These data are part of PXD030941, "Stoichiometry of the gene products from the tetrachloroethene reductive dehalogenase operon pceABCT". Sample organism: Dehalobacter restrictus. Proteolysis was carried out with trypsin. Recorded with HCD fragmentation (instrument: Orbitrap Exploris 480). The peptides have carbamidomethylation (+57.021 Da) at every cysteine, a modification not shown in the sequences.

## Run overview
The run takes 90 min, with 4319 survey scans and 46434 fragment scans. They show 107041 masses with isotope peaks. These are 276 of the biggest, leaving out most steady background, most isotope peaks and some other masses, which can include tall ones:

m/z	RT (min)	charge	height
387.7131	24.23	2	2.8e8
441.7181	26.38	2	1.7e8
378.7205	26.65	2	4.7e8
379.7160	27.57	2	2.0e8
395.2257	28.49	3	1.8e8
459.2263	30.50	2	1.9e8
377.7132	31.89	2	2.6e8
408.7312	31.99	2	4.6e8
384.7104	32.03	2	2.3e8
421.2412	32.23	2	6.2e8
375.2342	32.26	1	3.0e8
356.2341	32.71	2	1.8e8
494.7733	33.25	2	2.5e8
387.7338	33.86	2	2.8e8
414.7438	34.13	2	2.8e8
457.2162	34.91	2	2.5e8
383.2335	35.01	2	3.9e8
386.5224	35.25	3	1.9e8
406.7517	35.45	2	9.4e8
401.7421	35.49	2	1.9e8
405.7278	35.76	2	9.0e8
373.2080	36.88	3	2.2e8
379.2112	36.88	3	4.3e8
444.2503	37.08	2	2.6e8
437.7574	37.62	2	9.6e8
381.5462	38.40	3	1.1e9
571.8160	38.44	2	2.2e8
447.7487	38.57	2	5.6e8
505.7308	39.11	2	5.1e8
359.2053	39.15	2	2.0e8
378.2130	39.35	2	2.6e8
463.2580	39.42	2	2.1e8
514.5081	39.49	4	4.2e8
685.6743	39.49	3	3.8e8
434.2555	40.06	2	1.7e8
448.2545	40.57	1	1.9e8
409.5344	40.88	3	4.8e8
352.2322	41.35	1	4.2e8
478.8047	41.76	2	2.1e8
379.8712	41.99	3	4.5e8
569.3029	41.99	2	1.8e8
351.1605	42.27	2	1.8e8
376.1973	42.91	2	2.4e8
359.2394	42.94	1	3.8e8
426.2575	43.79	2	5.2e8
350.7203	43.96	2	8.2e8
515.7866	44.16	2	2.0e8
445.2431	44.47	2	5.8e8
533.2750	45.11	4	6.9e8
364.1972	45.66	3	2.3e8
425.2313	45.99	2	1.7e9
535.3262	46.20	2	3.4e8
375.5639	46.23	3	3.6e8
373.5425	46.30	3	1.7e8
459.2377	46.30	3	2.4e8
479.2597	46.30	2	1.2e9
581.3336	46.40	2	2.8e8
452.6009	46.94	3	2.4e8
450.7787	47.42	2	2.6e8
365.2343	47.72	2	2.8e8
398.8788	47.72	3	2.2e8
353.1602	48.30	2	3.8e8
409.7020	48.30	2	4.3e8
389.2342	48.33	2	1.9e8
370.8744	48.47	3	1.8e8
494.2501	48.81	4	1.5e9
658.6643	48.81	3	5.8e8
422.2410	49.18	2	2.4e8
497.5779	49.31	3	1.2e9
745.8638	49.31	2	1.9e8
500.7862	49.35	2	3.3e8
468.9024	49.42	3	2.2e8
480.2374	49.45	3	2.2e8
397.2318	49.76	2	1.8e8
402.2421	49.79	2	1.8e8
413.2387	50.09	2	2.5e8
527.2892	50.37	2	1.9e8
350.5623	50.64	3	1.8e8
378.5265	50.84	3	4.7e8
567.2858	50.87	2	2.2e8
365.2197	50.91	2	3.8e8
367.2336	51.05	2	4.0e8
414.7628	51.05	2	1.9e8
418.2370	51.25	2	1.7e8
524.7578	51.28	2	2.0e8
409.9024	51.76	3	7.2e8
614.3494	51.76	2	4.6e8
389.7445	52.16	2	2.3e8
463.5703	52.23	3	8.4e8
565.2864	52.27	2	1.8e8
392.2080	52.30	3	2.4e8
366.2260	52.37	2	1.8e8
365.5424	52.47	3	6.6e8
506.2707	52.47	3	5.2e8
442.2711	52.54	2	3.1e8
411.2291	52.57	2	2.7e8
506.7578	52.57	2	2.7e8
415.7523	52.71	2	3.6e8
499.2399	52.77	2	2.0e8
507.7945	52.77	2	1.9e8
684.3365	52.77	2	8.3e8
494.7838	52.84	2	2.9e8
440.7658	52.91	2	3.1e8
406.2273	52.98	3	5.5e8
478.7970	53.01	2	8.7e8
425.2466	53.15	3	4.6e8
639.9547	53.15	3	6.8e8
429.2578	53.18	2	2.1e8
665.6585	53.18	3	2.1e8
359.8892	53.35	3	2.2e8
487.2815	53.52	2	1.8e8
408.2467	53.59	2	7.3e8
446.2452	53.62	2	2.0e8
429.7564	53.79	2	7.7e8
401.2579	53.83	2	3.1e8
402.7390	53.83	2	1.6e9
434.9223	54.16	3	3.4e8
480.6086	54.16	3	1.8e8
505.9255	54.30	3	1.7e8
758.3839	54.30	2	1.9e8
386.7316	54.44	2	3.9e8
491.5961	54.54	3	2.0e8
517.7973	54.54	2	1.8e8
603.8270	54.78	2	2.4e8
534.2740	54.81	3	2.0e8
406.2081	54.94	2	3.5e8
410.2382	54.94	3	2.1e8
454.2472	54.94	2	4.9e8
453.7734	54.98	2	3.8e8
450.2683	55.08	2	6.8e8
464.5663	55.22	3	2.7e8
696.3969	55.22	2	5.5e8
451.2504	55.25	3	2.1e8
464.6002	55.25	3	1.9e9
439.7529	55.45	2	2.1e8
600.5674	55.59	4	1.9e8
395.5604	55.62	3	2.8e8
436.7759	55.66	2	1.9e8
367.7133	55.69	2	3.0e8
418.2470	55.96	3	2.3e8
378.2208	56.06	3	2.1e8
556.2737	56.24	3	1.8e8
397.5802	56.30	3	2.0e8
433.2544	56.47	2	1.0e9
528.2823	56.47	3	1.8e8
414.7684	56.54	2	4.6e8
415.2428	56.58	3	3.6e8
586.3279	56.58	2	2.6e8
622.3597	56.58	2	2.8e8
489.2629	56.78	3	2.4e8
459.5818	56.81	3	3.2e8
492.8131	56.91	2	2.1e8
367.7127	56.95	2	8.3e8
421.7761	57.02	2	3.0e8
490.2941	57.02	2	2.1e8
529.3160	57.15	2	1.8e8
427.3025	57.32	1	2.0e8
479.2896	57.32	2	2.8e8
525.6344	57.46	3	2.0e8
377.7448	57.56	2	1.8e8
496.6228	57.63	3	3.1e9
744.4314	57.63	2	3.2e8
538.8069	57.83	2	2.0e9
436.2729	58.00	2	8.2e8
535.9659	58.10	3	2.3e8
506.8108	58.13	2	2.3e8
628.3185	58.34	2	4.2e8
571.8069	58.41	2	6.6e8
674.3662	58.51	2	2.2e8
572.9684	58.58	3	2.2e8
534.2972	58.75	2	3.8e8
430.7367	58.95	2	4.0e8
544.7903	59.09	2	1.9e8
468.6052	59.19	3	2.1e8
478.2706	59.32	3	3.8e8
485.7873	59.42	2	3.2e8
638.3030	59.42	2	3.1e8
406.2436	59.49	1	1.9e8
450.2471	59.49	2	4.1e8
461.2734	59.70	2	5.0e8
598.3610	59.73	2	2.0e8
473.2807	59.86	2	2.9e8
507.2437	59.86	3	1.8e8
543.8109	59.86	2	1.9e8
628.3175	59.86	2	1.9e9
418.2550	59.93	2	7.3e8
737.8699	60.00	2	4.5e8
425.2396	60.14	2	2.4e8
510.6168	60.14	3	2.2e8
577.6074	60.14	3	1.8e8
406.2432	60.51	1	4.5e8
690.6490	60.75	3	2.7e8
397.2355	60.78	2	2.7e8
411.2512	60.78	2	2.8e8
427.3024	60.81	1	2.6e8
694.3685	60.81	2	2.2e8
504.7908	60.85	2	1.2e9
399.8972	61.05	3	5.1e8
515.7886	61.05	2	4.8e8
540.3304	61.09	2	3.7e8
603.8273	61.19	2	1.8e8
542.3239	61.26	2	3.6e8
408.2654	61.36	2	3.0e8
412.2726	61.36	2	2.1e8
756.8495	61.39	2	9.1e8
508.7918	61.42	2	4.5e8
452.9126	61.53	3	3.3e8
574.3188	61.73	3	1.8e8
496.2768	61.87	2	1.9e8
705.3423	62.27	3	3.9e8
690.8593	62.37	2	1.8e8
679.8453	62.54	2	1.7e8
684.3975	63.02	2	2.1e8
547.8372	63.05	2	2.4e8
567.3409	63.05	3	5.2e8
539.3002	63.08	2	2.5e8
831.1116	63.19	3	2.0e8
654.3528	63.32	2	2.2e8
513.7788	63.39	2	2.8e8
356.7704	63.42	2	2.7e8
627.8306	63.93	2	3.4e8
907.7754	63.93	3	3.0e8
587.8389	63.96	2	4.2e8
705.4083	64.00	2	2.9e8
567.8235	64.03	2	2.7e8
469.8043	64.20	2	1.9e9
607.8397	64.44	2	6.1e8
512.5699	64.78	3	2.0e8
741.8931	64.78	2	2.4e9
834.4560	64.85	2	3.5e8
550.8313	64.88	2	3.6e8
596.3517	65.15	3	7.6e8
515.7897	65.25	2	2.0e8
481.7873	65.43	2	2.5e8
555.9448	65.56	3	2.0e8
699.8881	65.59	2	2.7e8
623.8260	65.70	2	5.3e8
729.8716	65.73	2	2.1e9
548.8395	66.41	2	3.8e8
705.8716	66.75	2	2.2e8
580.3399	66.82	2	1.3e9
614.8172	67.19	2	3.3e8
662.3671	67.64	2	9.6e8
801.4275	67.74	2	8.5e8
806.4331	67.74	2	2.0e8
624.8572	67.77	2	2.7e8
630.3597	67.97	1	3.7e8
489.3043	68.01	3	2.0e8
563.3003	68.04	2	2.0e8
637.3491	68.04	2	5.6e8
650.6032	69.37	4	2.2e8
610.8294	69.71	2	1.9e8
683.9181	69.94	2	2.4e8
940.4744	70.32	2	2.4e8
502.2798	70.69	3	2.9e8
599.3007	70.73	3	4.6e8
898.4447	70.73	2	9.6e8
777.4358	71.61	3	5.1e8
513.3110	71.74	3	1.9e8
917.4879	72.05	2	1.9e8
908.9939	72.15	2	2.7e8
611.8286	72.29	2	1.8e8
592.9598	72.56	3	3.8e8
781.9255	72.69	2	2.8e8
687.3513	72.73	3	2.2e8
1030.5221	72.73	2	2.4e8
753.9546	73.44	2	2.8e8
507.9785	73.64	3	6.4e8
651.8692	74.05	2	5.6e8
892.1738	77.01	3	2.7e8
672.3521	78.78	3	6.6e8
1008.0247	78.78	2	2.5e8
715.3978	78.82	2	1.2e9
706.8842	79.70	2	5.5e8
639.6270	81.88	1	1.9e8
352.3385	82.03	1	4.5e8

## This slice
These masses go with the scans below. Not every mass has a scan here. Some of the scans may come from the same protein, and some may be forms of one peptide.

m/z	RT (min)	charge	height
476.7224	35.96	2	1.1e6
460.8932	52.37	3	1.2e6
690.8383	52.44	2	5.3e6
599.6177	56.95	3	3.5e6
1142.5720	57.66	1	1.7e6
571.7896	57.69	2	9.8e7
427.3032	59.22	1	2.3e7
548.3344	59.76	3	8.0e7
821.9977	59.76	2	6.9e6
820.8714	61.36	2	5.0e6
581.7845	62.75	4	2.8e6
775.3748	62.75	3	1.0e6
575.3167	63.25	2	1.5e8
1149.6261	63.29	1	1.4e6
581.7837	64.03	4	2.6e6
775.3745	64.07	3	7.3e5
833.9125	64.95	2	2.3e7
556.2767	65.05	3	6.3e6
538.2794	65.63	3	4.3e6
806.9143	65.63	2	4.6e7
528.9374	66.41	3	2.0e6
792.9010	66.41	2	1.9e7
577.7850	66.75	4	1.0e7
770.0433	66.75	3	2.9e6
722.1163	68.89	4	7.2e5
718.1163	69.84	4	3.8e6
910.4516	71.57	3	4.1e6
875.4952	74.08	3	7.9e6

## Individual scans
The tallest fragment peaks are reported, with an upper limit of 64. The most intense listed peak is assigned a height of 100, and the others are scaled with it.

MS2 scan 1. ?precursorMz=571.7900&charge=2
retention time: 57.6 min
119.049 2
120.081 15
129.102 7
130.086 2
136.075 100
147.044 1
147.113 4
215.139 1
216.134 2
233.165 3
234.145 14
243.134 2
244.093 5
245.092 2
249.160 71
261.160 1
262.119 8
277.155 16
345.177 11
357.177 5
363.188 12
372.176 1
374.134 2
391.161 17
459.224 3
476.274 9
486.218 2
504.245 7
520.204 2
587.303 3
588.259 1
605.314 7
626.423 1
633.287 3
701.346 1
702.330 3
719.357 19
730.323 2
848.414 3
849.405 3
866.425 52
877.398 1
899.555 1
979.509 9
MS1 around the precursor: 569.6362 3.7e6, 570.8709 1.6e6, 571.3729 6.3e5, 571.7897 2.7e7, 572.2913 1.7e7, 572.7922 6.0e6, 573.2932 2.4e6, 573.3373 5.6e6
Top hit: YLFNEIESK
Estimated confidence: very high
Fragment ions: 147.11 -> y1, 234.15 -> y2, 363.19 -> y3, 476.27 -> y4, 605.31 -> y5, 719.36 -> y6, 866.43 -> y7, 979.51 -> y8, 277.16 -> b2, 129.10 -> y1-H2O, 130.09 -> y1-NH3, 216.13 -> y2-H2O, 345.18 -> y3-H2O, 587.30 -> y5-H2O, 701.35 -> y6-H2O, 702.33 -> y6-NH3, 848.41 -> y7-H2O, 849.41 -> y7-NH3, 249.16 -> a2, 215.14 -> EI-CO internal, 233.17 -> LF-CO internal, 243.13 -> EI internal, 244.09 -> NE internal, 261.16 -> LF internal, 262.12 -> FN internal, 357.18 -> NEI internal, 372.18 -> EIE internal, 391.16 -> FNE internal, 486.22 -> NEIE internal, 504.25 -> LFNE internal, 120.08 -> imm. F, 136.08 -> imm. Y

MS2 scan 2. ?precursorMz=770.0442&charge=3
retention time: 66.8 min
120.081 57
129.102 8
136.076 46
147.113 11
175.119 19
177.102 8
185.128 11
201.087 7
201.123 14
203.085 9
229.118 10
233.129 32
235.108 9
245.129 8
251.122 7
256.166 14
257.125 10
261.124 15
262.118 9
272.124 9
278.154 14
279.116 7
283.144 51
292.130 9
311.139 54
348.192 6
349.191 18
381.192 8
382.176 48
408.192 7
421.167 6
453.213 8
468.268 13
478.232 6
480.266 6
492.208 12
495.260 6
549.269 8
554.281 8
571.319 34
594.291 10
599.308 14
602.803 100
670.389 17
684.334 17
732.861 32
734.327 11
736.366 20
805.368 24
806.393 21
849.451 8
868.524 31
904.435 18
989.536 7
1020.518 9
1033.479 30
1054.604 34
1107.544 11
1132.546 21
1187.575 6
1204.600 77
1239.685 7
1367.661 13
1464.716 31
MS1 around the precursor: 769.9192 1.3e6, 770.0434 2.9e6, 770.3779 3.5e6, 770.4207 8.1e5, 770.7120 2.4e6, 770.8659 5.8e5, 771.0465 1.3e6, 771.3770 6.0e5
Top hit: FYALAMFPYPSGNLHMGHVR
Estimated confidence: very high
Fragment ions: 175.12 -> y1, 468.27 -> y4, 599.31 -> y5, 736.37 -> y6, 849.45 -> y7, 1020.52 -> y9, 1107.54 -> y10, 554.28 -> y10^2+, 1204.60 -> y11, 602.80 -> y11^2+, 1367.66 -> y12, 684.33 -> y12^2+, 1464.72 -> y13, 732.86 -> y13^2+, 806.39 -> y14^2+, 311.14 -> b2, 382.18 -> b3, 495.26 -> b4, 1187.58 -> y11-NH3, 594.29 -> y11-NH3^2+, 283.14 -> a2, 185.13 -> AL internal, 203.09 -> AM internal, 233.13 -> PY-CO internal, 235.11 -> YA internal, 245.13 -> FP internal, 251.12 -> MF-CO internal, 256.17 -> ALA internal, 261.12 -> PY internal, 279.12 -> MF internal, 348.19 -> YAL internal, 408.19 -> FPY internal, 120.08 -> imm. F, 136.08 -> imm. Y
Likely co-fragmented peptide: EVAGQWVVVPLGER/2 at m/z 769.92, with 229.12 -> b2, 571.32 -> y5, 670.39 -> y6, 868.52 -> y8, 1054.60 -> y9, 1239.69 -> y11

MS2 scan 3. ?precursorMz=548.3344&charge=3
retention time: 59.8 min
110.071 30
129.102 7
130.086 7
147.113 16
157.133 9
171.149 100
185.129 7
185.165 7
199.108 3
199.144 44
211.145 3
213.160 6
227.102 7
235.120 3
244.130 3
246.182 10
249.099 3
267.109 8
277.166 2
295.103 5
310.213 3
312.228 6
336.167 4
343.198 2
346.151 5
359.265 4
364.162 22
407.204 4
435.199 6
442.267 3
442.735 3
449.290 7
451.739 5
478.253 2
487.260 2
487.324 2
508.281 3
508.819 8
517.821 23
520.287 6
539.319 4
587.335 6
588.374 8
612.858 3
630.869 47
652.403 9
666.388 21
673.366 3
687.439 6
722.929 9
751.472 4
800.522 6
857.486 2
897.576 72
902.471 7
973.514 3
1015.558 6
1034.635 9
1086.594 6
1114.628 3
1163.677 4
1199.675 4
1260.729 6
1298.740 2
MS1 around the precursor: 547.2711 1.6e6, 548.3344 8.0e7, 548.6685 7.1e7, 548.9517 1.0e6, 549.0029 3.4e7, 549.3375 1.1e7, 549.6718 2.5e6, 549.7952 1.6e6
Top hit: VVLAPEHPLVTQLVK
Estimated confidence: very high
Fragment ions: 147.11 -> y1, 246.18 -> y2, 359.27 -> y3, 487.32 -> y4, 588.37 -> y5, 687.44 -> y6, 800.52 -> y7, 897.58 -> y8, 449.29 -> y8^2+, 1034.64 -> y9, 517.82 -> y9^2+, 1163.68 -> y10, 1260.73 -> y11, 630.87 -> y11^2+, 666.39 -> y12^2+, 722.93 -> y13^2+, 199.14 -> b2, 312.23 -> b3, 129.10 -> y1-H2O, 130.09 -> y1-NH3, 508.82 -> y9-H2O^2+, 171.15 -> a2, 157.13 -> LA-CO internal, 185.13 -> LA internal, 185.17 -> VL-CO internal, 199.11 -> PE-CO internal, 211.15 -> PL internal, 213.16 -> VL internal, 227.10 -> PE internal, 235.12 -> HP internal, 249.10 -> EH-H2O internal, 267.11 -> EH internal, 310.21 -> PLV internal, 343.20 -> TQL internal, 346.15 -> PEH-H2O internal, 364.16 -> PEH internal, 435.20 -> APEH internal, 442.27 -> LVTQ internal, 539.32 -> PLVTQ internal, 652.40 -> PLVTQL internal, 673.37 -> PEHPLV internal, 110.07 -> imm. H

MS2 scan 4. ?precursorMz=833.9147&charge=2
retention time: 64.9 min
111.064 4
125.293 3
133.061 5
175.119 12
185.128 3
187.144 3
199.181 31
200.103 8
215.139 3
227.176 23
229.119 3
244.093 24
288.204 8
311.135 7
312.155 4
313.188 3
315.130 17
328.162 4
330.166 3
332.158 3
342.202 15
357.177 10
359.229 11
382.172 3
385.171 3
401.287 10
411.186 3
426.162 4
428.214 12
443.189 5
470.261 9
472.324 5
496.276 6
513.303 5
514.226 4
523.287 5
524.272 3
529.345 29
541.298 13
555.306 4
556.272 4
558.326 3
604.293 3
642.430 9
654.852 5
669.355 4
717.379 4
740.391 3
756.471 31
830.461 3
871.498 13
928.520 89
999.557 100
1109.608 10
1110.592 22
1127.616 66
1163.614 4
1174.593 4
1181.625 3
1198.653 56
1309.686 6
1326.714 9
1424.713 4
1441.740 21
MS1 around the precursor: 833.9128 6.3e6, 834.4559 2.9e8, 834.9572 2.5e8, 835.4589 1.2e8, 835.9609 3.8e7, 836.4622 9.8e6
Top hit: ITDYSEQLLNDLDK
Estimated confidence: high
Fragment ions: 604.29 -> y5, 717.38 -> y6, 830.46 -> y7, 1174.59 -> y10, 215.14 -> b2, 330.17 -> b3, 312.16 -> b3-H2O, 187.14 -> a2
Likely co-fragmented peptide: LLDQAQAGDNIGALLR/2 at m/z 834.46, with 175.12 -> y1, 227.18 -> b2, 288.20 -> y2, 342.20 -> b3, 401.29 -> y3, 470.26 -> b4, 472.32 -> y4, 529.35 -> y5, 541.30 -> b5, 642.43 -> y6, 669.36 -> b6, 740.39 -> b7, 756.47 -> y7, 871.50 -> y8, 928.52 -> y9, 999.56 -> y10, 1127.62 -> y11, 1198.65 -> y12, 1326.71 -> y13, 1441.74 -> y14

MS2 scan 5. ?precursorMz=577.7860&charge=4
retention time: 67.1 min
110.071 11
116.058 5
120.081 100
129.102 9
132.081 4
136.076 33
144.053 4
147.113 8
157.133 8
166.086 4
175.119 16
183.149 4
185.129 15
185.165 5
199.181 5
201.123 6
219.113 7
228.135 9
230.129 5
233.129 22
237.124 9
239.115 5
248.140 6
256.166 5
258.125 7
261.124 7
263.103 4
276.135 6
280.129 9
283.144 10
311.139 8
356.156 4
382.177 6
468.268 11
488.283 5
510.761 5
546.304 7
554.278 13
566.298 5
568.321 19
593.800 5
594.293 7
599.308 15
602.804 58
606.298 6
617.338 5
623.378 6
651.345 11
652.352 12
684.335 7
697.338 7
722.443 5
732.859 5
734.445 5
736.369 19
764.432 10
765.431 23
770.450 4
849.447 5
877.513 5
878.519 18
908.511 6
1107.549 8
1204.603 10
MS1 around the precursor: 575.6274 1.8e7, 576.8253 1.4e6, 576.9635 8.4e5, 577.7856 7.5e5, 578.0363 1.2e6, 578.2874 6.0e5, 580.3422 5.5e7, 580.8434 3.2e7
The same neutral mass as scan 2, at another charge and at about the same time. Shared peaks include that scan's y6, y7, y10, y10^2+, y11, y11^2+, y12^2+ and y13^2+.
Top hit: FYALAMFPYPSGNLHMGHVR
Estimated confidence: very high
Fragment ions: 175.12 -> y1, 468.27 -> y4, 599.31 -> y5, 736.37 -> y6, 849.45 -> y7, 510.76 -> y9^2+, 1107.55 -> y10, 554.28 -> y10^2+, 1204.60 -> y11, 602.80 -> y11^2+, 684.34 -> y12^2+, 732.86 -> y13^2+, 311.14 -> b2, 382.18 -> b3, 566.30 -> b5, 697.34 -> b6, 593.80 -> y11-H2O^2+, 594.29 -> y11-NH3^2+, 283.14 -> a2, 157.13 -> AL-CO internal, 185.13 -> AL internal, 228.14 -> NL internal, 233.13 -> PY-CO internal, 256.17 -> ALA internal, 261.12 -> PY internal, 356.16 -> PSGN internal, 606.30 -> PSGNLH internal, 110.07 -> imm. H, 120.08 -> imm. F, 136.08 -> imm. Y
Likely co-fragmented peptide: QFILYEALR/2 at m/z 576.82, with 276.14 -> b2, 488.28 -> y4, 651.35 -> y5, 764.43 -> y6, 877.51 -> y7

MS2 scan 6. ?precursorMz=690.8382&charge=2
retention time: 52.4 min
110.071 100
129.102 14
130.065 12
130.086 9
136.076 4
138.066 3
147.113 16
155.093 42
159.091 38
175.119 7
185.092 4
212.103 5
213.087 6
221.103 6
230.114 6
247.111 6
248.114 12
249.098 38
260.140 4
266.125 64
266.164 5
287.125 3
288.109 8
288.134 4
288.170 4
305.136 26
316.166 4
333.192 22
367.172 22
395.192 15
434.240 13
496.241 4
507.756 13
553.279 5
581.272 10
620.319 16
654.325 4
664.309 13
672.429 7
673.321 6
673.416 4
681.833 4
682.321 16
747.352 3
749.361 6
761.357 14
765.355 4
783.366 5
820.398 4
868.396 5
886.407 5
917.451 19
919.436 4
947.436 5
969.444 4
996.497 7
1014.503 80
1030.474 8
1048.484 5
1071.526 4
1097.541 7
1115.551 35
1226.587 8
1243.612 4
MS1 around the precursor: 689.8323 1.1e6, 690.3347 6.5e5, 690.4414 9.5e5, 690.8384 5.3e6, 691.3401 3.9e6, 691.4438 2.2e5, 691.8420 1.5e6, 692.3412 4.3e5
Top hit: HQTPPAEWTWK
Estimated confidence: very high
Fragment ions: 147.11 -> y1, 333.19 -> y2, 434.24 -> y3, 620.32 -> y4, 749.36 -> y5, 820.40 -> y6, 917.45 -> y7, 1014.50 -> y8, 507.76 -> y8^2+, 1115.55 -> y9, 1243.61 -> y10, 266.13 -> b2, 367.17 -> b3, 761.36 -> b7, 947.44 -> b8, 1048.48 -> b9, 129.10 -> y1-H2O, 130.09 -> y1-NH3, 316.17 -> y2-NH3, 996.50 -> y8-H2O, 1097.54 -> y9-H2O, 1226.59 -> y10-NH3, 248.11 -> b2-H2O, 249.10 -> b2-NH3, 1030.47 -> b9-H2O, 919.44 -> a8, 681.83 -> p-H2O^2+, 682.32 -> p-NH3^2+, 212.10 -> QT-H2O internal, 230.11 -> QT internal, 260.14 -> WT-CO internal, 288.13 -> WT internal, 395.19 -> PPAE internal, 581.27 -> PPAEW internal, 110.07 -> imm. H, 159.09 -> imm. W

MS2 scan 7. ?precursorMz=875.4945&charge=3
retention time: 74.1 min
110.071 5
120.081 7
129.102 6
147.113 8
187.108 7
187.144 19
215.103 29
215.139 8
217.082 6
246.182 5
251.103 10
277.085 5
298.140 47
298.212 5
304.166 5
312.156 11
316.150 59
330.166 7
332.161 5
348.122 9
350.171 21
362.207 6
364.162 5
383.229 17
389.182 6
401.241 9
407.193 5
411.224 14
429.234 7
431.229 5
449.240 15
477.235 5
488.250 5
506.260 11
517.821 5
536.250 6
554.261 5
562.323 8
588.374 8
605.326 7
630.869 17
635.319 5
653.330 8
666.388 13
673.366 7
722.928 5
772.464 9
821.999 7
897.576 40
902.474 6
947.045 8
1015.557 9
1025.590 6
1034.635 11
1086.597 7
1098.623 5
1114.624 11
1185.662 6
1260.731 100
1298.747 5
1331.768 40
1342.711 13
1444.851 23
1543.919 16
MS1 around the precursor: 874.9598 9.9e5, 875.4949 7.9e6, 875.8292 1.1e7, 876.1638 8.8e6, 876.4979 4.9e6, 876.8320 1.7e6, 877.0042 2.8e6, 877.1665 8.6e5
Relative to scan 3, this peptide measures about 981.48 Da heavier. Shared peaks include scan 3's y5, y8, y9, y9^2+, y11, y11^2+, y12^2+ and y13^2+.
Top hit: VDTIFGVSYVVLAPEHPLVTQLVK
Estimated confidence: very high
Fragment ions: 147.11 -> y1, 246.18 -> y2, 588.37 -> y5, 897.58 -> y8, 1034.64 -> y9, 517.82 -> y9^2+, 1260.73 -> y11, 630.87 -> y11^2+, 1331.77 -> y12, 666.39 -> y12^2+, 1444.85 -> y13, 722.93 -> y13^2+, 1543.92 -> y14, 772.46 -> y14^2+, 822.00 -> y15^2+, 947.05 -> y17^2+, 1098.62 -> y20^2+, 215.10 -> b2, 316.15 -> b3, 429.23 -> b4, 129.10 -> y1-H2O, 298.14 -> b3-H2O, 411.22 -> b4-H2O, 187.11 -> a2, 401.24 -> a4, 187.14 -> TI-CO internal, 215.14 -> TI internal, 217.08 -> DT internal, 251.10 -> SY internal, 304.17 -> FGV internal, 312.16 -> DTI-H2O internal, 330.17 -> DTI internal, 332.16 -> VSY-H2O internal, 350.17 -> VSY internal, 362.21 -> TIF internal, 364.16 -> PEH internal, 407.19 -> GVSY internal, 449.24 -> VSYV internal, 477.24 -> DTIF internal, 673.37 -> PEHPLV internal, 110.07 -> imm. H, 120.08 -> imm. F

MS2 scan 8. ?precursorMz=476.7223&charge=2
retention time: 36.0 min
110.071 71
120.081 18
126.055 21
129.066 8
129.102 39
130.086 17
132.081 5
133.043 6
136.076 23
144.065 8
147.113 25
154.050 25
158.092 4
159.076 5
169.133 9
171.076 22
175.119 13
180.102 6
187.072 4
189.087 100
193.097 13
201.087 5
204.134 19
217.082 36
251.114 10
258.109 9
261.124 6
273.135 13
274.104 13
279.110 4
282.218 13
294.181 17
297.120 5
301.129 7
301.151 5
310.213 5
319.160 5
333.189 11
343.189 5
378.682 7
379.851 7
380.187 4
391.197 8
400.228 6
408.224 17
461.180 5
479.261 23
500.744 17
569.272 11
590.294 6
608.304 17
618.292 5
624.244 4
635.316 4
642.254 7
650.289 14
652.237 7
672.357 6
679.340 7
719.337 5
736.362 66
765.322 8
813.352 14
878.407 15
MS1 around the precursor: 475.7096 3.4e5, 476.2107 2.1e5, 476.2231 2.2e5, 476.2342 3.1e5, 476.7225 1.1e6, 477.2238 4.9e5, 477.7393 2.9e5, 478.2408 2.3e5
Top hit: SEGAEANFK
Estimated confidence: very high
Fragment ions: 147.11 -> y1, 294.18 -> y2, 408.22 -> y3, 479.26 -> y4, 608.30 -> y5, 679.34 -> y6, 736.36 -> y7, 217.08 -> b2, 274.10 -> b3, 129.10 -> y1-H2O, 130.09 -> y1-NH3, 391.20 -> y3-NH3, 590.29 -> y5-H2O, 719.34 -> y7-NH3, 189.09 -> a2, 129.07 -> GA internal, 159.08 -> EG-CO internal, 187.07 -> EG internal, 201.09 -> AE internal, 258.11 -> EGA internal, 120.08 -> imm. F

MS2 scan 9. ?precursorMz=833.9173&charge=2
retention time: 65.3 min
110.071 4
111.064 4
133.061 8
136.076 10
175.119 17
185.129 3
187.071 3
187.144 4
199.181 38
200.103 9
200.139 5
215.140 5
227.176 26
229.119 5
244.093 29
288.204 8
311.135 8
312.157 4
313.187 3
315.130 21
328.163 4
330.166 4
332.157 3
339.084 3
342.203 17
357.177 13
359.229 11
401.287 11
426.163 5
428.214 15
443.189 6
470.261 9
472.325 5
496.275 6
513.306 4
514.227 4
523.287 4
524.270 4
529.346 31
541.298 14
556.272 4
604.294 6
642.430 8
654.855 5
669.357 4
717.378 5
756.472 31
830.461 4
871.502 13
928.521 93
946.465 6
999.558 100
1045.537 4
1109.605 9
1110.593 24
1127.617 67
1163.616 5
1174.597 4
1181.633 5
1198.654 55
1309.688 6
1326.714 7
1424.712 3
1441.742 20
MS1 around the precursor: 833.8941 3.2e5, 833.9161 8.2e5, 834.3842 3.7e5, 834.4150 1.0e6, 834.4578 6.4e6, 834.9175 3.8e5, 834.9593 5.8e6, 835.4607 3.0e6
Same precursor as scan 4 and at about the same time. The peaks in common include scan 4's b2, b3, y5, y6, y7 and y10.
Top hit: ITDYSEQLLNDLDK
Estimated confidence: high
Fragment ions: 604.29 -> y5, 717.38 -> y6, 830.46 -> y7, 1174.60 -> y10, 215.14 -> b2, 330.17 -> b3, 312.16 -> b3-H2O, 187.14 -> a2, 136.08 -> imm. Y
Likely co-fragmented peptide: LLDQAQAGDNIGALLR/2 at m/z 834.46, with 175.12 -> y1, 227.18 -> b2, 288.20 -> y2, 342.20 -> b3, 401.29 -> y3, 470.26 -> b4, 472.33 -> y4, 529.35 -> y5, 541.30 -> b5, 642.43 -> y6, 669.36 -> b6, 756.47 -> y7, 871.50 -> y8, 928.52 -> y9, 999.56 -> y10, 1127.62 -> y11, 1198.65 -> y12, 1326.71 -> y13, 1441.74 -> y14

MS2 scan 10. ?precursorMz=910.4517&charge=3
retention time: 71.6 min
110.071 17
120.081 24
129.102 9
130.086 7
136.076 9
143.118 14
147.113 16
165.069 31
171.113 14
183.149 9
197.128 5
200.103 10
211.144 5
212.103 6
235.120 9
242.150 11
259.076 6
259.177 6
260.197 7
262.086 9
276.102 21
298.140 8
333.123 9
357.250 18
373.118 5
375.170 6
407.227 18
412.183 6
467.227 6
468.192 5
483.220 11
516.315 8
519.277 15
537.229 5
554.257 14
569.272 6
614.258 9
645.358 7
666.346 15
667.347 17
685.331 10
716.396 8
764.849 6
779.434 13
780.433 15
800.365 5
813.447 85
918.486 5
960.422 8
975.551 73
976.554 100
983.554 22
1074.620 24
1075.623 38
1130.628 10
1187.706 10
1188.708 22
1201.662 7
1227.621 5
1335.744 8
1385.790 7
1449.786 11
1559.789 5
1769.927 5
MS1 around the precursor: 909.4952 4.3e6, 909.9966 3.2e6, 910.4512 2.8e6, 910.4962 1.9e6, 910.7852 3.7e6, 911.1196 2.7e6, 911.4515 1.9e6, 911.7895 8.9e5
Top hit: M(+15.99)QGYDVLHPIGWDAFGLPAENAAIK
Estimated confidence: very high
Fragment ions: 147.11 -> y1, 260.20 -> y2, 516.32 -> y5, 645.36 -> y6, 716.40 -> y7, 813.45 -> y8, 407.23 -> y8^2+, 983.55 -> y10, 1130.63 -> y11, 1201.66 -> y12, 1559.79 -> y15, 1769.93 -> y17, 1227.62 -> y23^2+, 276.10 -> b2, 333.12 -> b3, 960.42 -> b8, 764.85 -> b13^2+, 800.37 -> b14^2+, 129.10 -> y1-H2O, 130.09 -> y1-NH3, 212.10 -> b2-CH4SO, 259.08 -> b2-NH3, 298.14 -> PAE internal, 412.18 -> PAEN internal, 483.22 -> PAENA internal, 554.26 -> PAENAA internal, 569.27 -> PIGWD internal, 110.07 -> imm. H, 120.08 -> imm. F, 136.08 -> imm. Y
Likely co-fragmented peptide: GLAQNM(+15.99)IVPVLFGSVEK/2 at m/z 909.49, with 171.11 -> b2, 242.15 -> b3, 519.28 -> y5, 666.35 -> y6, 779.43 -> y7, 975.55 -> y9, 1074.62 -> y10, 1187.71 -> y11

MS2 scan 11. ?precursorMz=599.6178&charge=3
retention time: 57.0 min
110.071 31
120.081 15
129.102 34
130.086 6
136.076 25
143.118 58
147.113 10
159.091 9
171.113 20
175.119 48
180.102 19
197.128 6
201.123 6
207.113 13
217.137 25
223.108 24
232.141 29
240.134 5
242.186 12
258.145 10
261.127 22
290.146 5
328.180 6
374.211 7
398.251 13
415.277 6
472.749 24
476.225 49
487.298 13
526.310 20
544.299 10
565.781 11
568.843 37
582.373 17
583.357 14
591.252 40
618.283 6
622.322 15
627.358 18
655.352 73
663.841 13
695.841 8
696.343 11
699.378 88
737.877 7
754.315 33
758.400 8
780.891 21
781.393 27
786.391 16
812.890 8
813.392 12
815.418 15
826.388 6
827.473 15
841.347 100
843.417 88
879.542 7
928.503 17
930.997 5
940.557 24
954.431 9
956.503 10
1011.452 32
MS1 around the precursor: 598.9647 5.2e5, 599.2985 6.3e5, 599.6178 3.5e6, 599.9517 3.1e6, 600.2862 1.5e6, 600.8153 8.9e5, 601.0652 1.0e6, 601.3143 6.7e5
Top hit: RQLQEMGISYDWDR
Estimated confidence: very high
Fragment ions: 175.12 -> y1, 290.15 -> y2, 476.23 -> y3, 591.25 -> y4, 754.32 -> y5, 841.35 -> y6, 954.43 -> y7, 1011.45 -> y8, 398.25 -> b3, 526.31 -> b4, 655.35 -> b5, 328.18 -> b5^2+, 786.39 -> b6, 843.42 -> b7, 956.50 -> b8, 826.39 -> b7-NH3, 627.36 -> a5, 758.40 -> a6, 815.42 -> a7, 928.50 -> a8, 143.12 -> GI-CO internal, 171.11 -> GI internal, 201.12 -> IS internal, 240.13 -> GIS-H2O internal, 258.15 -> GIS internal, 136.08 -> imm. Y, 159.09 -> imm. W

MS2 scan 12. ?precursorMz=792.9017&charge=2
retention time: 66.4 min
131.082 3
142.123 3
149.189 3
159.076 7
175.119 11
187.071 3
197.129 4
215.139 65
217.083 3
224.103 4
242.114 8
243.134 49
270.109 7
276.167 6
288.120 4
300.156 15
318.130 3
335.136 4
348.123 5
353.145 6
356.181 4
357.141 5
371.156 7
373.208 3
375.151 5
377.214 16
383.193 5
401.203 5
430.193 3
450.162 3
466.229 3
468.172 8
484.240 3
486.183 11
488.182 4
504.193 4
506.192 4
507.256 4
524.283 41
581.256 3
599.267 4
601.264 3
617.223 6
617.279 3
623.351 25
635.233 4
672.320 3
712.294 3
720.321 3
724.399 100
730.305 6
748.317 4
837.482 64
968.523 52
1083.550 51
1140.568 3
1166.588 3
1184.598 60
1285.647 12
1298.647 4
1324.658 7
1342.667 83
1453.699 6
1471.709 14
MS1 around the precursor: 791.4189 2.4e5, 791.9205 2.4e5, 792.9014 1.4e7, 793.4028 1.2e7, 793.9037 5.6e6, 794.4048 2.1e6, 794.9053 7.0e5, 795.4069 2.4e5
Top hit: IEGTTDMITVFTTR
Estimated confidence: very high
Fragment ions: 175.12 -> y1, 276.17 -> y2, 377.21 -> y3, 524.28 -> y4, 623.35 -> y5, 724.40 -> y6, 837.48 -> y7, 968.52 -> y8, 1083.55 -> y9, 1184.60 -> y10, 1285.65 -> y11, 1342.67 -> y12, 1471.71 -> y13, 243.13 -> b2, 300.16 -> b3, 401.20 -> b4, 617.28 -> b6, 748.32 -> b7, 507.26 -> y4-NH3, 1166.59 -> y10-H2O, 1324.66 -> y12-H2O, 1453.70 -> y13-H2O, 383.19 -> b4-H2O, 484.24 -> b5-H2O, 599.27 -> b6-H2O, 730.31 -> b7-H2O, 215.14 -> a2, 373.21 -> a4, 720.32 -> a7, 131.08 -> GT-CO internal, 159.08 -> GT internal, 187.07 -> EG internal, 217.08 -> TD internal, 270.11 -> EGT-H2O internal, 288.12 -> EGT internal, 318.13 -> TTD internal, 348.12 -> TDM internal, 375.15 -> GTTD internal

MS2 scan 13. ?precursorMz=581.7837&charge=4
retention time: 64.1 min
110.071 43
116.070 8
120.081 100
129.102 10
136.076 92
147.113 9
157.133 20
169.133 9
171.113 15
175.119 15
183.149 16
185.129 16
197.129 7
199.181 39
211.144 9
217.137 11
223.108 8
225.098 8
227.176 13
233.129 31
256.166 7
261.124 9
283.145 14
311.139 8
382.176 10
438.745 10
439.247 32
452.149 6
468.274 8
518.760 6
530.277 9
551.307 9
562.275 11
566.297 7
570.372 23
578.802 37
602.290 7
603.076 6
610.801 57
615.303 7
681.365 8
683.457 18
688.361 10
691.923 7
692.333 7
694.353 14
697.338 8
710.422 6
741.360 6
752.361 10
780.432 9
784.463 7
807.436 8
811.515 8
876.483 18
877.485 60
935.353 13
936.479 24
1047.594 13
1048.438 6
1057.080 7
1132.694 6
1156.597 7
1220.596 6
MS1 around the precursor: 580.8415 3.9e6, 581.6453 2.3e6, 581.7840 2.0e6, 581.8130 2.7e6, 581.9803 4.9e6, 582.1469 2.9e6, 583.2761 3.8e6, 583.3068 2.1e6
Compared with scan 5, the neutral mass is about 15.99 Da heavier. The peaks in common include scan 5's b2, b3, b5, b6 and y1. Shifted by that mass, divided by the ion's charge: scan 5's y5 to 615.30, y6 to 752.36, y9^2+ to 518.76, y10^2+ to 562.28, y11 to 1220.60.
Top hit: FYALAMFPYPSGNLHM(+15.99)GHVR
Estimated confidence: very high
Fragment ions: 175.12 -> y1, 615.30 -> y5, 752.36 -> y6, 518.76 -> y9^2+, 562.28 -> y10^2+, 1220.60 -> y11, 610.80 -> y11^2+, 692.33 -> y12^2+, 311.14 -> b2, 382.18 -> b3, 566.30 -> b5, 697.34 -> b6, 551.31 -> y5-CH4SO, 688.36 -> y6-CH4SO, 530.28 -> y10-CH4SO^2+, 1156.60 -> y11-CH4SO, 578.80 -> y11-CH4SO^2+, 602.29 -> y11-NH3^2+, 283.15 -> a2, 256.17 -> ALA internal, 110.07 -> imm. H, 120.08 -> imm. F, 136.08 -> imm. Y

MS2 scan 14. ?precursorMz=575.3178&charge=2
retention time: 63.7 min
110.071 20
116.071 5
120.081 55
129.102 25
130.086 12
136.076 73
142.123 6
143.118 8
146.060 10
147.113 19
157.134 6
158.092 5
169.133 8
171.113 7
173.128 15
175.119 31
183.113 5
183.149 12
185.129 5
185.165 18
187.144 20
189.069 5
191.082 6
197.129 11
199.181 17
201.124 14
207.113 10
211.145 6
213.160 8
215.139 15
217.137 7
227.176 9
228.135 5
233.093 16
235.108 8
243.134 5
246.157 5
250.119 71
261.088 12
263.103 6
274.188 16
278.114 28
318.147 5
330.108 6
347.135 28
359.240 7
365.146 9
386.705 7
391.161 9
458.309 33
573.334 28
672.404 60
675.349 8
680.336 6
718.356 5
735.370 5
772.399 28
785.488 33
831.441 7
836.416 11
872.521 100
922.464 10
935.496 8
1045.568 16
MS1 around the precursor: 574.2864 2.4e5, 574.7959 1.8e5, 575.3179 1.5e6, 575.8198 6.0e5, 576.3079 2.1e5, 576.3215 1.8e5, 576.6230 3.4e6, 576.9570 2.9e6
Top hit: NYSIVDVIAR
Estimated confidence: very high
Fragment ions: 175.12 -> y1, 246.16 -> y2, 359.24 -> y3, 458.31 -> y4, 573.33 -> y5, 672.40 -> y6, 785.49 -> y7, 872.52 -> y8, 278.11 -> b2, 365.15 -> b3, 158.09 -> y1-NH3, 261.09 -> b2-NH3, 347.14 -> b3-H2O, 250.12 -> a2, 157.13 -> IA-CO internal, 173.13 -> SI-CO internal, 183.11 -> SI-H2O internal, 185.13 -> IA internal, 185.17 -> IV-CO internal, 201.12 -> SI internal, 213.16 -> IV internal, 136.08 -> imm. Y

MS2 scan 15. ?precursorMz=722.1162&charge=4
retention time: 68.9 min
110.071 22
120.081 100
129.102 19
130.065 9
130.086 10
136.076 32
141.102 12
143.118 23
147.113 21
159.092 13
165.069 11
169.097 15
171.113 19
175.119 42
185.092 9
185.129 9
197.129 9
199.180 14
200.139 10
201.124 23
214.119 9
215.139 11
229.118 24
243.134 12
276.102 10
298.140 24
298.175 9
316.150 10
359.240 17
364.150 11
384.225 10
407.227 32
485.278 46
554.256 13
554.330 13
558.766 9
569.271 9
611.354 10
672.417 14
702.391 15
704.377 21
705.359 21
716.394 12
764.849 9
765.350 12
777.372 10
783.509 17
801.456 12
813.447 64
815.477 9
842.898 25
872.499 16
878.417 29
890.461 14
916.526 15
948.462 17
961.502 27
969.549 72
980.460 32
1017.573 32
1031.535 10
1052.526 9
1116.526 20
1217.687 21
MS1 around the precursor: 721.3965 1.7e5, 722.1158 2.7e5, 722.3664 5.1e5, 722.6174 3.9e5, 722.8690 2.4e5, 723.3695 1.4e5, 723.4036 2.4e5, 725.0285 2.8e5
Compared with scan 10, the neutral mass is about 156.10 Da heavier. The peaks in common include that scan's y1, y7, y8 and y8^2+. Moved by the same mass, divided by the ion's charge: that scan's b8 to 1116.53 (b9 here), b13^2+ to 842.90 (b14^2+ here), b14^2+ to 878.42 (b15^2+ here).
Top hit: RM(+15.99)QGYDVLHPIGWDAFGLPAENAAIK
Estimated confidence: high
Fragment ions: 147.11 -> y1, 716.39 -> y7, 813.45 -> y8, 407.23 -> y8^2+, 1116.53 -> b9, 558.77 -> b9^2+, 842.90 -> b14^2+, 878.42 -> b15^2+, 980.46 -> b17^2+, 129.10 -> y1-H2O, 130.09 -> y1-NH3, 1052.53 -> b9-CH4SO, 298.14 -> PAE internal, 554.26 -> PAENAA internal, 569.27 -> PIGWD internal, 110.07 -> imm. H, 120.08 -> imm. F, 136.08 -> imm. Y, 159.09 -> imm. W
Likely co-fragmented peptide: SPILCFIGPPGVGK/2 at m/z 721.40, with 185.09 -> b2, 298.18 -> b3, 554.33 -> y6, 611.35 -> y7, 1031.54 -> y10

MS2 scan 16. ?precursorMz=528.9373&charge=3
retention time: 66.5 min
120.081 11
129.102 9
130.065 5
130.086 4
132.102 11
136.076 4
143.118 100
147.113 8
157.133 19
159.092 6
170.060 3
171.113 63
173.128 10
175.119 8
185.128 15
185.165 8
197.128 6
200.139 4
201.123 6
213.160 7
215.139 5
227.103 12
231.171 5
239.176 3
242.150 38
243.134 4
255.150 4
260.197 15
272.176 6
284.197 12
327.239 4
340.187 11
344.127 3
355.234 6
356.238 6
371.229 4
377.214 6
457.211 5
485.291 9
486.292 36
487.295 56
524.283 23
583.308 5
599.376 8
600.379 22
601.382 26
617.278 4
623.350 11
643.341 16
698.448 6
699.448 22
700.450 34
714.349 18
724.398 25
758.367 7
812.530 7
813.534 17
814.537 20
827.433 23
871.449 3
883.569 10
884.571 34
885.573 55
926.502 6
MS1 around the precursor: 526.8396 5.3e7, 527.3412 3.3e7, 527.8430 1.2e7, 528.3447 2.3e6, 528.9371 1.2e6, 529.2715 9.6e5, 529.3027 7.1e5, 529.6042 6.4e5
The same neutral mass as scan 12, in a different charge state and at about the same time. Recurring here: that scan's b2, b6, y1, y3, y4, y5 and y6.
Top hit: IEGTTDMITVFTTR
Estimated confidence: high
Fragment ions: 175.12 -> y1, 377.21 -> y3, 524.28 -> y4, 623.35 -> y5, 724.40 -> y6, 243.13 -> b2, 617.28 -> b6, 215.14 -> a2, 120.08 -> imm. F

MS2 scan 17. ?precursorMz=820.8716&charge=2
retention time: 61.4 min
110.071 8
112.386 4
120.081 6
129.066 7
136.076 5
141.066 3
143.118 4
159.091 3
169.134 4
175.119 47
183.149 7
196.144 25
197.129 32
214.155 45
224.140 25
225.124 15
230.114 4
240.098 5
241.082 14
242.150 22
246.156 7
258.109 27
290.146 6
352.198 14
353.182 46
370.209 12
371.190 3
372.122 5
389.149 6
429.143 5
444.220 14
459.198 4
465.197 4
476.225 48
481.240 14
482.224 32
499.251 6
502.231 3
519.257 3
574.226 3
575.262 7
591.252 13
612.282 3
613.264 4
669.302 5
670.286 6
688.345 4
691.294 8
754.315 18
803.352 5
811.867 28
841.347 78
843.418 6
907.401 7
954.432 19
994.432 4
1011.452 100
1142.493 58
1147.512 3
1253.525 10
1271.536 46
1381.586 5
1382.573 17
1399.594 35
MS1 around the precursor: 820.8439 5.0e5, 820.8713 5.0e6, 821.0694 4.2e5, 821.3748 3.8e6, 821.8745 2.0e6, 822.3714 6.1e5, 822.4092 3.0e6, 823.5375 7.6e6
Compared with scan 11, the neutral mass is about 156.10 Da lighter. The peaks in common include that scan's y1, y2, y3, y4, y5, y6, y7 and y8. Shifted by that mass: scan 11's b3 to 242.15 (b2 here), b4 to 370.21 (b3 here), b5 to 499.25 (b4 here).
Top hit: QLQEMGISYDWDR
Estimated confidence: very high
Fragment ions: 175.12 -> y1, 290.15 -> y2, 476.23 -> y3, 591.25 -> y4, 754.32 -> y5, 841.35 -> y6, 954.43 -> y7, 1011.45 -> y8, 1142.49 -> y9, 1271.54 -> y10, 1399.59 -> y11, 242.15 -> b2, 370.21 -> b3, 499.25 -> b4, 459.20 -> y3-NH3, 574.23 -> y4-NH3, 994.43 -> y8-NH3, 1253.53 -> y10-H2O, 1381.59 -> y11-H2O, 1382.57 -> y11-NH3, 691.29 -> y11-H2O^2+, 224.14 -> b2-H2O, 225.12 -> b2-NH3, 352.20 -> b3-H2O, 353.18 -> b3-NH3, 481.24 -> b4-H2O, 482.22 -> b4-NH3, 612.28 -> b5-H2O, 613.26 -> b5-NH3, 669.30 -> b6-H2O, 670.29 -> b6-NH3, 1147.51 -> b10-H2O, 214.16 -> a2, 811.87 -> p-H2O^2+, 230.11 -> QE-CO internal, 240.10 -> QE-H2O internal, 258.11 -> QE internal, 371.19 -> LQE internal, 389.15 -> QEM internal, 502.23 -> LQEM internal, 136.08 -> imm. Y, 159.09 -> imm. W

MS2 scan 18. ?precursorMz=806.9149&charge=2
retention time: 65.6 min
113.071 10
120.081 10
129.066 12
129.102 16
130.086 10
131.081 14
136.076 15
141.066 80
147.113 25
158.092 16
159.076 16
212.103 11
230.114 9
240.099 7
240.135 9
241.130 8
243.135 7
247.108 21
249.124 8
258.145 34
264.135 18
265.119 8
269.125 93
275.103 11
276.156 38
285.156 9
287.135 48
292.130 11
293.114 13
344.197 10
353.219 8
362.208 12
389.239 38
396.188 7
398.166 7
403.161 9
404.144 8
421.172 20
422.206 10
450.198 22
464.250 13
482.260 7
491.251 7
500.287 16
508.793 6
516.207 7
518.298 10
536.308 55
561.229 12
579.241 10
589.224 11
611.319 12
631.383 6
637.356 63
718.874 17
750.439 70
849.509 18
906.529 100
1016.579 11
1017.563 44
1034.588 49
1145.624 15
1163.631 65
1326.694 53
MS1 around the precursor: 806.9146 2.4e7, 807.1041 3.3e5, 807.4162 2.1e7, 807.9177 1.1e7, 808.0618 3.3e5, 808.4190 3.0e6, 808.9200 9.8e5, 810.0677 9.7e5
Top hit: GTQYEQGVLTFIEK
Estimated confidence: very high
Fragment ions: 147.11 -> y1, 276.16 -> y2, 389.24 -> y3, 536.31 -> y4, 637.36 -> y5, 750.44 -> y6, 849.51 -> y7, 906.53 -> y8, 1034.59 -> y9, 1163.63 -> y10, 1326.69 -> y11, 159.08 -> b2, 287.14 -> b3, 450.20 -> b4, 579.24 -> b5, 129.10 -> y1-H2O, 130.09 -> y1-NH3, 258.15 -> y2-H2O, 518.30 -> y4-H2O, 1016.58 -> y9-H2O, 1017.56 -> y9-NH3, 508.79 -> y9-H2O^2+, 1145.62 -> y10-H2O, 718.87 -> y12-H2O^2+, 141.07 -> b2-H2O, 269.13 -> b3-H2O, 561.23 -> b5-H2O, 131.08 -> a2, 422.21 -> a4, 212.10 -> TQ-H2O internal, 230.11 -> TQ internal, 243.14 -> IE internal, 249.12 -> TF internal, 264.14 -> QY-CO internal, 265.12 -> YE-CO internal, 275.10 -> YE-H2O internal, 285.16 -> QGV internal, 292.13 -> QY internal, 293.11 -> YE internal, 344.20 -> LTF-H2O internal, 362.21 -> LTF internal, 403.16 -> QYE-H2O internal, 421.17 -> QYE internal, 491.25 -> TFIE internal, 120.08 -> imm. F, 136.08 -> imm. Y

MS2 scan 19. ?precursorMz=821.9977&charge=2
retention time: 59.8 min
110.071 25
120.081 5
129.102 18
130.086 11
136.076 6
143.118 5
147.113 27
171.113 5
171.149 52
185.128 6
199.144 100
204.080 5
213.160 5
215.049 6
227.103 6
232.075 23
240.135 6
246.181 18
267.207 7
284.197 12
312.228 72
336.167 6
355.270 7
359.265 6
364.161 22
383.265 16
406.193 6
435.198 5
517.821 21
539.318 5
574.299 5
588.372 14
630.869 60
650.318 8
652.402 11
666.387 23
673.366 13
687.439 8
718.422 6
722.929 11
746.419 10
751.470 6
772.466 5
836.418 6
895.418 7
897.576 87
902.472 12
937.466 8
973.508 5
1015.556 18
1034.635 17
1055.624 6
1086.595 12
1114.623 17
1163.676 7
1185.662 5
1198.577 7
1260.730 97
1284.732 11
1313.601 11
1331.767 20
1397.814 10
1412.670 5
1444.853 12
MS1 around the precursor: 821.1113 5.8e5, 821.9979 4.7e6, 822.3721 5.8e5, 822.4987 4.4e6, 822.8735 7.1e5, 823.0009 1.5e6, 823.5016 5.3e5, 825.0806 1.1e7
Same neutral mass as scan 3, at another charge and at about the same time. Recurring here: scan 3's y8, y9, y9^2+, y10, y11, y11^2+, y12^2+ and y13^2+.
Top hit: VVLAPEHPLVTQLVK
Estimated confidence: very high
Fragment ions: 147.11 -> y1, 246.18 -> y2, 359.27 -> y3, 588.37 -> y5, 687.44 -> y6, 897.58 -> y8, 1034.64 -> y9, 517.82 -> y9^2+, 1163.68 -> y10, 1260.73 -> y11, 630.87 -> y11^2+, 1331.77 -> y12, 666.39 -> y12^2+, 1444.85 -> y13, 722.93 -> y13^2+, 772.47 -> y14^2+, 199.14 -> b2, 312.23 -> b3, 383.27 -> b4, 746.42 -> b7, 1055.62 -> b10, 1284.73 -> b12, 1397.81 -> b13, 129.10 -> y1-H2O, 130.09 -> y1-NH3, 171.15 -> a2, 355.27 -> a4, 718.42 -> a7, 185.13 -> LA internal, 213.16 -> VL internal, 227.10 -> PE internal, 284.20 -> VLA internal, 364.16 -> PEH internal, 435.20 -> APEH internal, 539.32 -> PLVTQ internal, 574.30 -> PEHPL internal, 652.40 -> PLVTQL internal, 673.37 -> PEHPLV internal, 110.07 -> imm. H

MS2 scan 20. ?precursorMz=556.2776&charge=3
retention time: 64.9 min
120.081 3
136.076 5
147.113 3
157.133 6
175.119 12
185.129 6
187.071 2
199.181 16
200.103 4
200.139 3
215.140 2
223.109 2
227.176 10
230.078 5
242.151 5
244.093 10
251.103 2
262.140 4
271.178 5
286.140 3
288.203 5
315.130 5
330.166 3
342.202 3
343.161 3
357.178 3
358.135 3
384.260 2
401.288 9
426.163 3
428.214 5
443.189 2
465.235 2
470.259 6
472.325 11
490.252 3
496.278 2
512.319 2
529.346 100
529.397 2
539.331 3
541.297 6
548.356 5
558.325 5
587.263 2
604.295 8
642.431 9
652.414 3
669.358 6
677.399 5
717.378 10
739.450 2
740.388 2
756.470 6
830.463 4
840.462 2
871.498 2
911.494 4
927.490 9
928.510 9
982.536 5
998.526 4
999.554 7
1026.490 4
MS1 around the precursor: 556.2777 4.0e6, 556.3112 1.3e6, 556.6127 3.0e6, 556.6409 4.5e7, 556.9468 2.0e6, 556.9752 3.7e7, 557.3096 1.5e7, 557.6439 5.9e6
The same neutral mass as scan 4, at another charge and at about the same time. Shared peaks include that scan's b2, b3, y5, y6 and y7.
Top hit: ITDYSEQLLNDLDK
Estimated confidence: high
Fragment ions: 147.11 -> y1, 262.14 -> y2, 490.25 -> y4, 604.30 -> y5, 717.38 -> y6, 830.46 -> y7, 215.14 -> b2, 330.17 -> b3, 587.26 -> y5-NH3, 136.08 -> imm. Y
Likely co-fragmented peptide: LLDQAQAGDNIGALLR/3 at m/z 556.64, with 175.12 -> y1, 227.18 -> b2, 288.20 -> y2, 342.20 -> b3, 401.29 -> y3, 470.26 -> b4, 472.33 -> y4, 529.35 -> y5, 541.30 -> b5, 642.43 -> y6, 669.36 -> b6, 756.47 -> y7, 871.50 -> y8, 999.55 -> y10, 1026.49 -> b10

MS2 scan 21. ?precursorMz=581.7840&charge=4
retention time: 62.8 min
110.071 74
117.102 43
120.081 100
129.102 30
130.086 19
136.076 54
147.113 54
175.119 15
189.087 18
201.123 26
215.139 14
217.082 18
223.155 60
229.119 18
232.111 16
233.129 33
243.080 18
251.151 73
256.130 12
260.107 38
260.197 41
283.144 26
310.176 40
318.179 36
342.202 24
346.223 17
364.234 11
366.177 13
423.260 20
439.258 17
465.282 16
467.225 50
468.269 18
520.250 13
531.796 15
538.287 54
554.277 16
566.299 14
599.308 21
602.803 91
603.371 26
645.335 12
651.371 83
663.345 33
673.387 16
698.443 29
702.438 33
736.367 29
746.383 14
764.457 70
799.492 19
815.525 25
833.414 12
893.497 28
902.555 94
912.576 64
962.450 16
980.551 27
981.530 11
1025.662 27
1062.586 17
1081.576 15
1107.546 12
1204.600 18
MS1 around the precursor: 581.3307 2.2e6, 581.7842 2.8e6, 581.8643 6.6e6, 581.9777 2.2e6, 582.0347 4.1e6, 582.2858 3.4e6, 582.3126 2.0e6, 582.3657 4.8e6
Compared with scan 5, this peptide measures about 15.99 Da heavier. Shared peaks include that scan's y1, y4, y5, y6, y10, y10^2+, y11 and y11^2+.
Top hit: FYALAM(+15.99)FPYPSGNLHMGHVR
Estimated confidence: high
Fragment ions: 175.12 -> y1, 468.27 -> y4, 599.31 -> y5, 736.37 -> y6, 1107.55 -> y10, 554.28 -> y10^2+, 1204.60 -> y11, 602.80 -> y11^2+, 566.30 -> b5, 283.14 -> a2, 110.07 -> imm. H, 120.08 -> imm. F, 136.08 -> imm. Y
Likely co-fragmented peptide: LDHTPVTSEILDIYK/3 at m/z 581.98, with 147.11 -> y1, 229.12 -> b2, 310.18 -> y2, 366.18 -> b3, 423.26 -> y3, 467.23 -> b4, 538.29 -> y4, 651.37 -> y5, 663.35 -> b6, 764.46 -> y6, 893.50 -> y7, 1081.58 -> y9

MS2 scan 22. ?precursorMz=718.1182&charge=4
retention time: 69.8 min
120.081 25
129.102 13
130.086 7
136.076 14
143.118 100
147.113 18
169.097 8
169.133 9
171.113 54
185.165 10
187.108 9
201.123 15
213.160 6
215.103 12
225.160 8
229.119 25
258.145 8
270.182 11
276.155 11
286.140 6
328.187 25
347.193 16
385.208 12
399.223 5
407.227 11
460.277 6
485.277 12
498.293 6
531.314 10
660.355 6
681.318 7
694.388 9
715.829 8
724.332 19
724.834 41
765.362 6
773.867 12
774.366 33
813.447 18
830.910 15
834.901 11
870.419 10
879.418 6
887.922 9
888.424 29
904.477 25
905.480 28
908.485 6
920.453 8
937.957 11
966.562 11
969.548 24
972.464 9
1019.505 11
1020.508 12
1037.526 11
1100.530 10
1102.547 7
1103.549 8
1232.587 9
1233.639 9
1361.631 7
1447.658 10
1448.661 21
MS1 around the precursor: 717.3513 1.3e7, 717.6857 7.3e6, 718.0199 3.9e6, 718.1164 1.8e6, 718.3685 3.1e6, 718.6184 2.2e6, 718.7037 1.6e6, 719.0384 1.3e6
Relative to scan 15, this peptide measures about 15.99 Da lighter. Recurring here: scan 15's y1, y8 and y8^2+. Moved by the same mass, divided by the ion's charge: scan 15's b9 to 1100.53, b14^2+ to 834.90, b15^2+ to 870.42, b17^2+ to 972.46.
Top hit: RMQGYDVLHPIGWDAFGLPAENAAIK
Estimated confidence: low
Fragment ions: 147.11 -> y1, 813.45 -> y8, 407.23 -> y8^2+, 1100.53 -> b9, 834.90 -> b14^2+, 870.42 -> b15^2+, 972.46 -> b17^2+, 129.10 -> y1-H2O, 130.09 -> y1-NH3, 120.08 -> imm. F, 136.08 -> imm. Y

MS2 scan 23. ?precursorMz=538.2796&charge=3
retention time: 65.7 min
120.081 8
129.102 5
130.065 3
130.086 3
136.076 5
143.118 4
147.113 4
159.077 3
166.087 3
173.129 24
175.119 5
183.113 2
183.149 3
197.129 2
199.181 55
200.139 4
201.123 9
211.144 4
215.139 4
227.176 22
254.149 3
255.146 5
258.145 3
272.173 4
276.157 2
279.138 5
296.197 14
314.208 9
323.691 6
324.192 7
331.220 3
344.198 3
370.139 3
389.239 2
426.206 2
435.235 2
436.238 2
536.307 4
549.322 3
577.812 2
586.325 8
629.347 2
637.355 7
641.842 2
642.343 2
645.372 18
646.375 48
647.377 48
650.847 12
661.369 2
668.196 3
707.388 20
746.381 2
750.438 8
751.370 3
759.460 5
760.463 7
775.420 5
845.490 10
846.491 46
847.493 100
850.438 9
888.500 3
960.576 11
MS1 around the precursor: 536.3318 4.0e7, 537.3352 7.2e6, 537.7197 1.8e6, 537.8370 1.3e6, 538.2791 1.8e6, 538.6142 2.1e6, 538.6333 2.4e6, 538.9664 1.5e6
Same neutral mass as scan 18, at another charge and at about the same time. Recurring here: scan 18's b2, y1, y2, y3, y4, y5 and y6.
Top hit: GTQYEQGVLTFIEK
Estimated confidence: high
Fragment ions: 147.11 -> y1, 276.16 -> y2, 389.24 -> y3, 536.31 -> y4, 637.36 -> y5, 750.44 -> y6, 159.08 -> b2, 129.10 -> y1-H2O, 130.09 -> y1-NH3, 258.15 -> y2-H2O, 120.08 -> imm. F, 136.08 -> imm. Y

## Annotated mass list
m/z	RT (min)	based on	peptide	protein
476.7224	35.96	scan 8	SEGAEANFK	leuS
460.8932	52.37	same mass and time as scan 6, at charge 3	HQTPPAEWTWK	leuS
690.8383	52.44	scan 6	HQTPPAEWTWK	leuS
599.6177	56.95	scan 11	RQLQEMGISYDWDR	leuS
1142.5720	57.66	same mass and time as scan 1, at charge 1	YLFNEIESK	leuS
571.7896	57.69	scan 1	YLFNEIESK	leuS
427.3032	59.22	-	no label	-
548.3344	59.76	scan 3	VVLAPEHPLVTQLVK	leuS
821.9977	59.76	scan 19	VVLAPEHPLVTQLVK	leuS
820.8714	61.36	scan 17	QLQEMGISYDWDR	leuS
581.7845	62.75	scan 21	FYALAM(+15.99)FPYPSGNLHMGHVR	leuS
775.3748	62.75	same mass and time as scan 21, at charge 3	FYALAM(+15.99)FPYPSGNLHMGHVR	leuS
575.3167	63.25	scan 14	NYSIVDVIAR	leuS
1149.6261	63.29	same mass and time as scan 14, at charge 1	NYSIVDVIAR	leuS
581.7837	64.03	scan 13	FYALAMFPYPSGNLHM(+15.99)GHVR	leuS
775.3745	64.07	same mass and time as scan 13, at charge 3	FYALAMFPYPSGNLHM(+15.99)GHVR	leuS
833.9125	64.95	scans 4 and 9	ITDYSEQLLNDLDK	leuS
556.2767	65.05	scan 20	ITDYSEQLLNDLDK	leuS
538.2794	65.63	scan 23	GTQYEQGVLTFIEK	leuS
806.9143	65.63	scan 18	GTQYEQGVLTFIEK	leuS
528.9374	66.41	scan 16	IEGTTDMITVFTTR	leuS
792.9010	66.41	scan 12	IEGTTDMITVFTTR	leuS
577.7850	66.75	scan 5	FYALAMFPYPSGNLHMGHVR	leuS
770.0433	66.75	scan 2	FYALAMFPYPSGNLHMGHVR	leuS
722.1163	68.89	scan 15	RM(+15.99)QGYDVLHPIGWDAFGLPAENAAIK	leuS
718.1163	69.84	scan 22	RMQGYDVLHPIGWDAFGLPAENAAIK (uncertain)	leuS, if the peptide is right
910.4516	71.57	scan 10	M(+15.99)QGYDVLHPIGWDAFGLPAENAAIK	leuS
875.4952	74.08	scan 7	VDTIFGVSYVVLAPEHPLVTQLVK	leuS

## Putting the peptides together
- Scans 1, 2, 3, 4, 5, 6, 7, 8, 9, 10, 11, 12, 13, 14, 15, 16, 17, 18, 19, 20, 21 and 23: 14 peptides of Leucine--tRNA ligase (leuS, A0A857DHK9). These scans cover residues 5-13, 35-64, 67-103, 110-123, 195-208 and 227-287 of its 830 residues. Scan 22 may belong here too.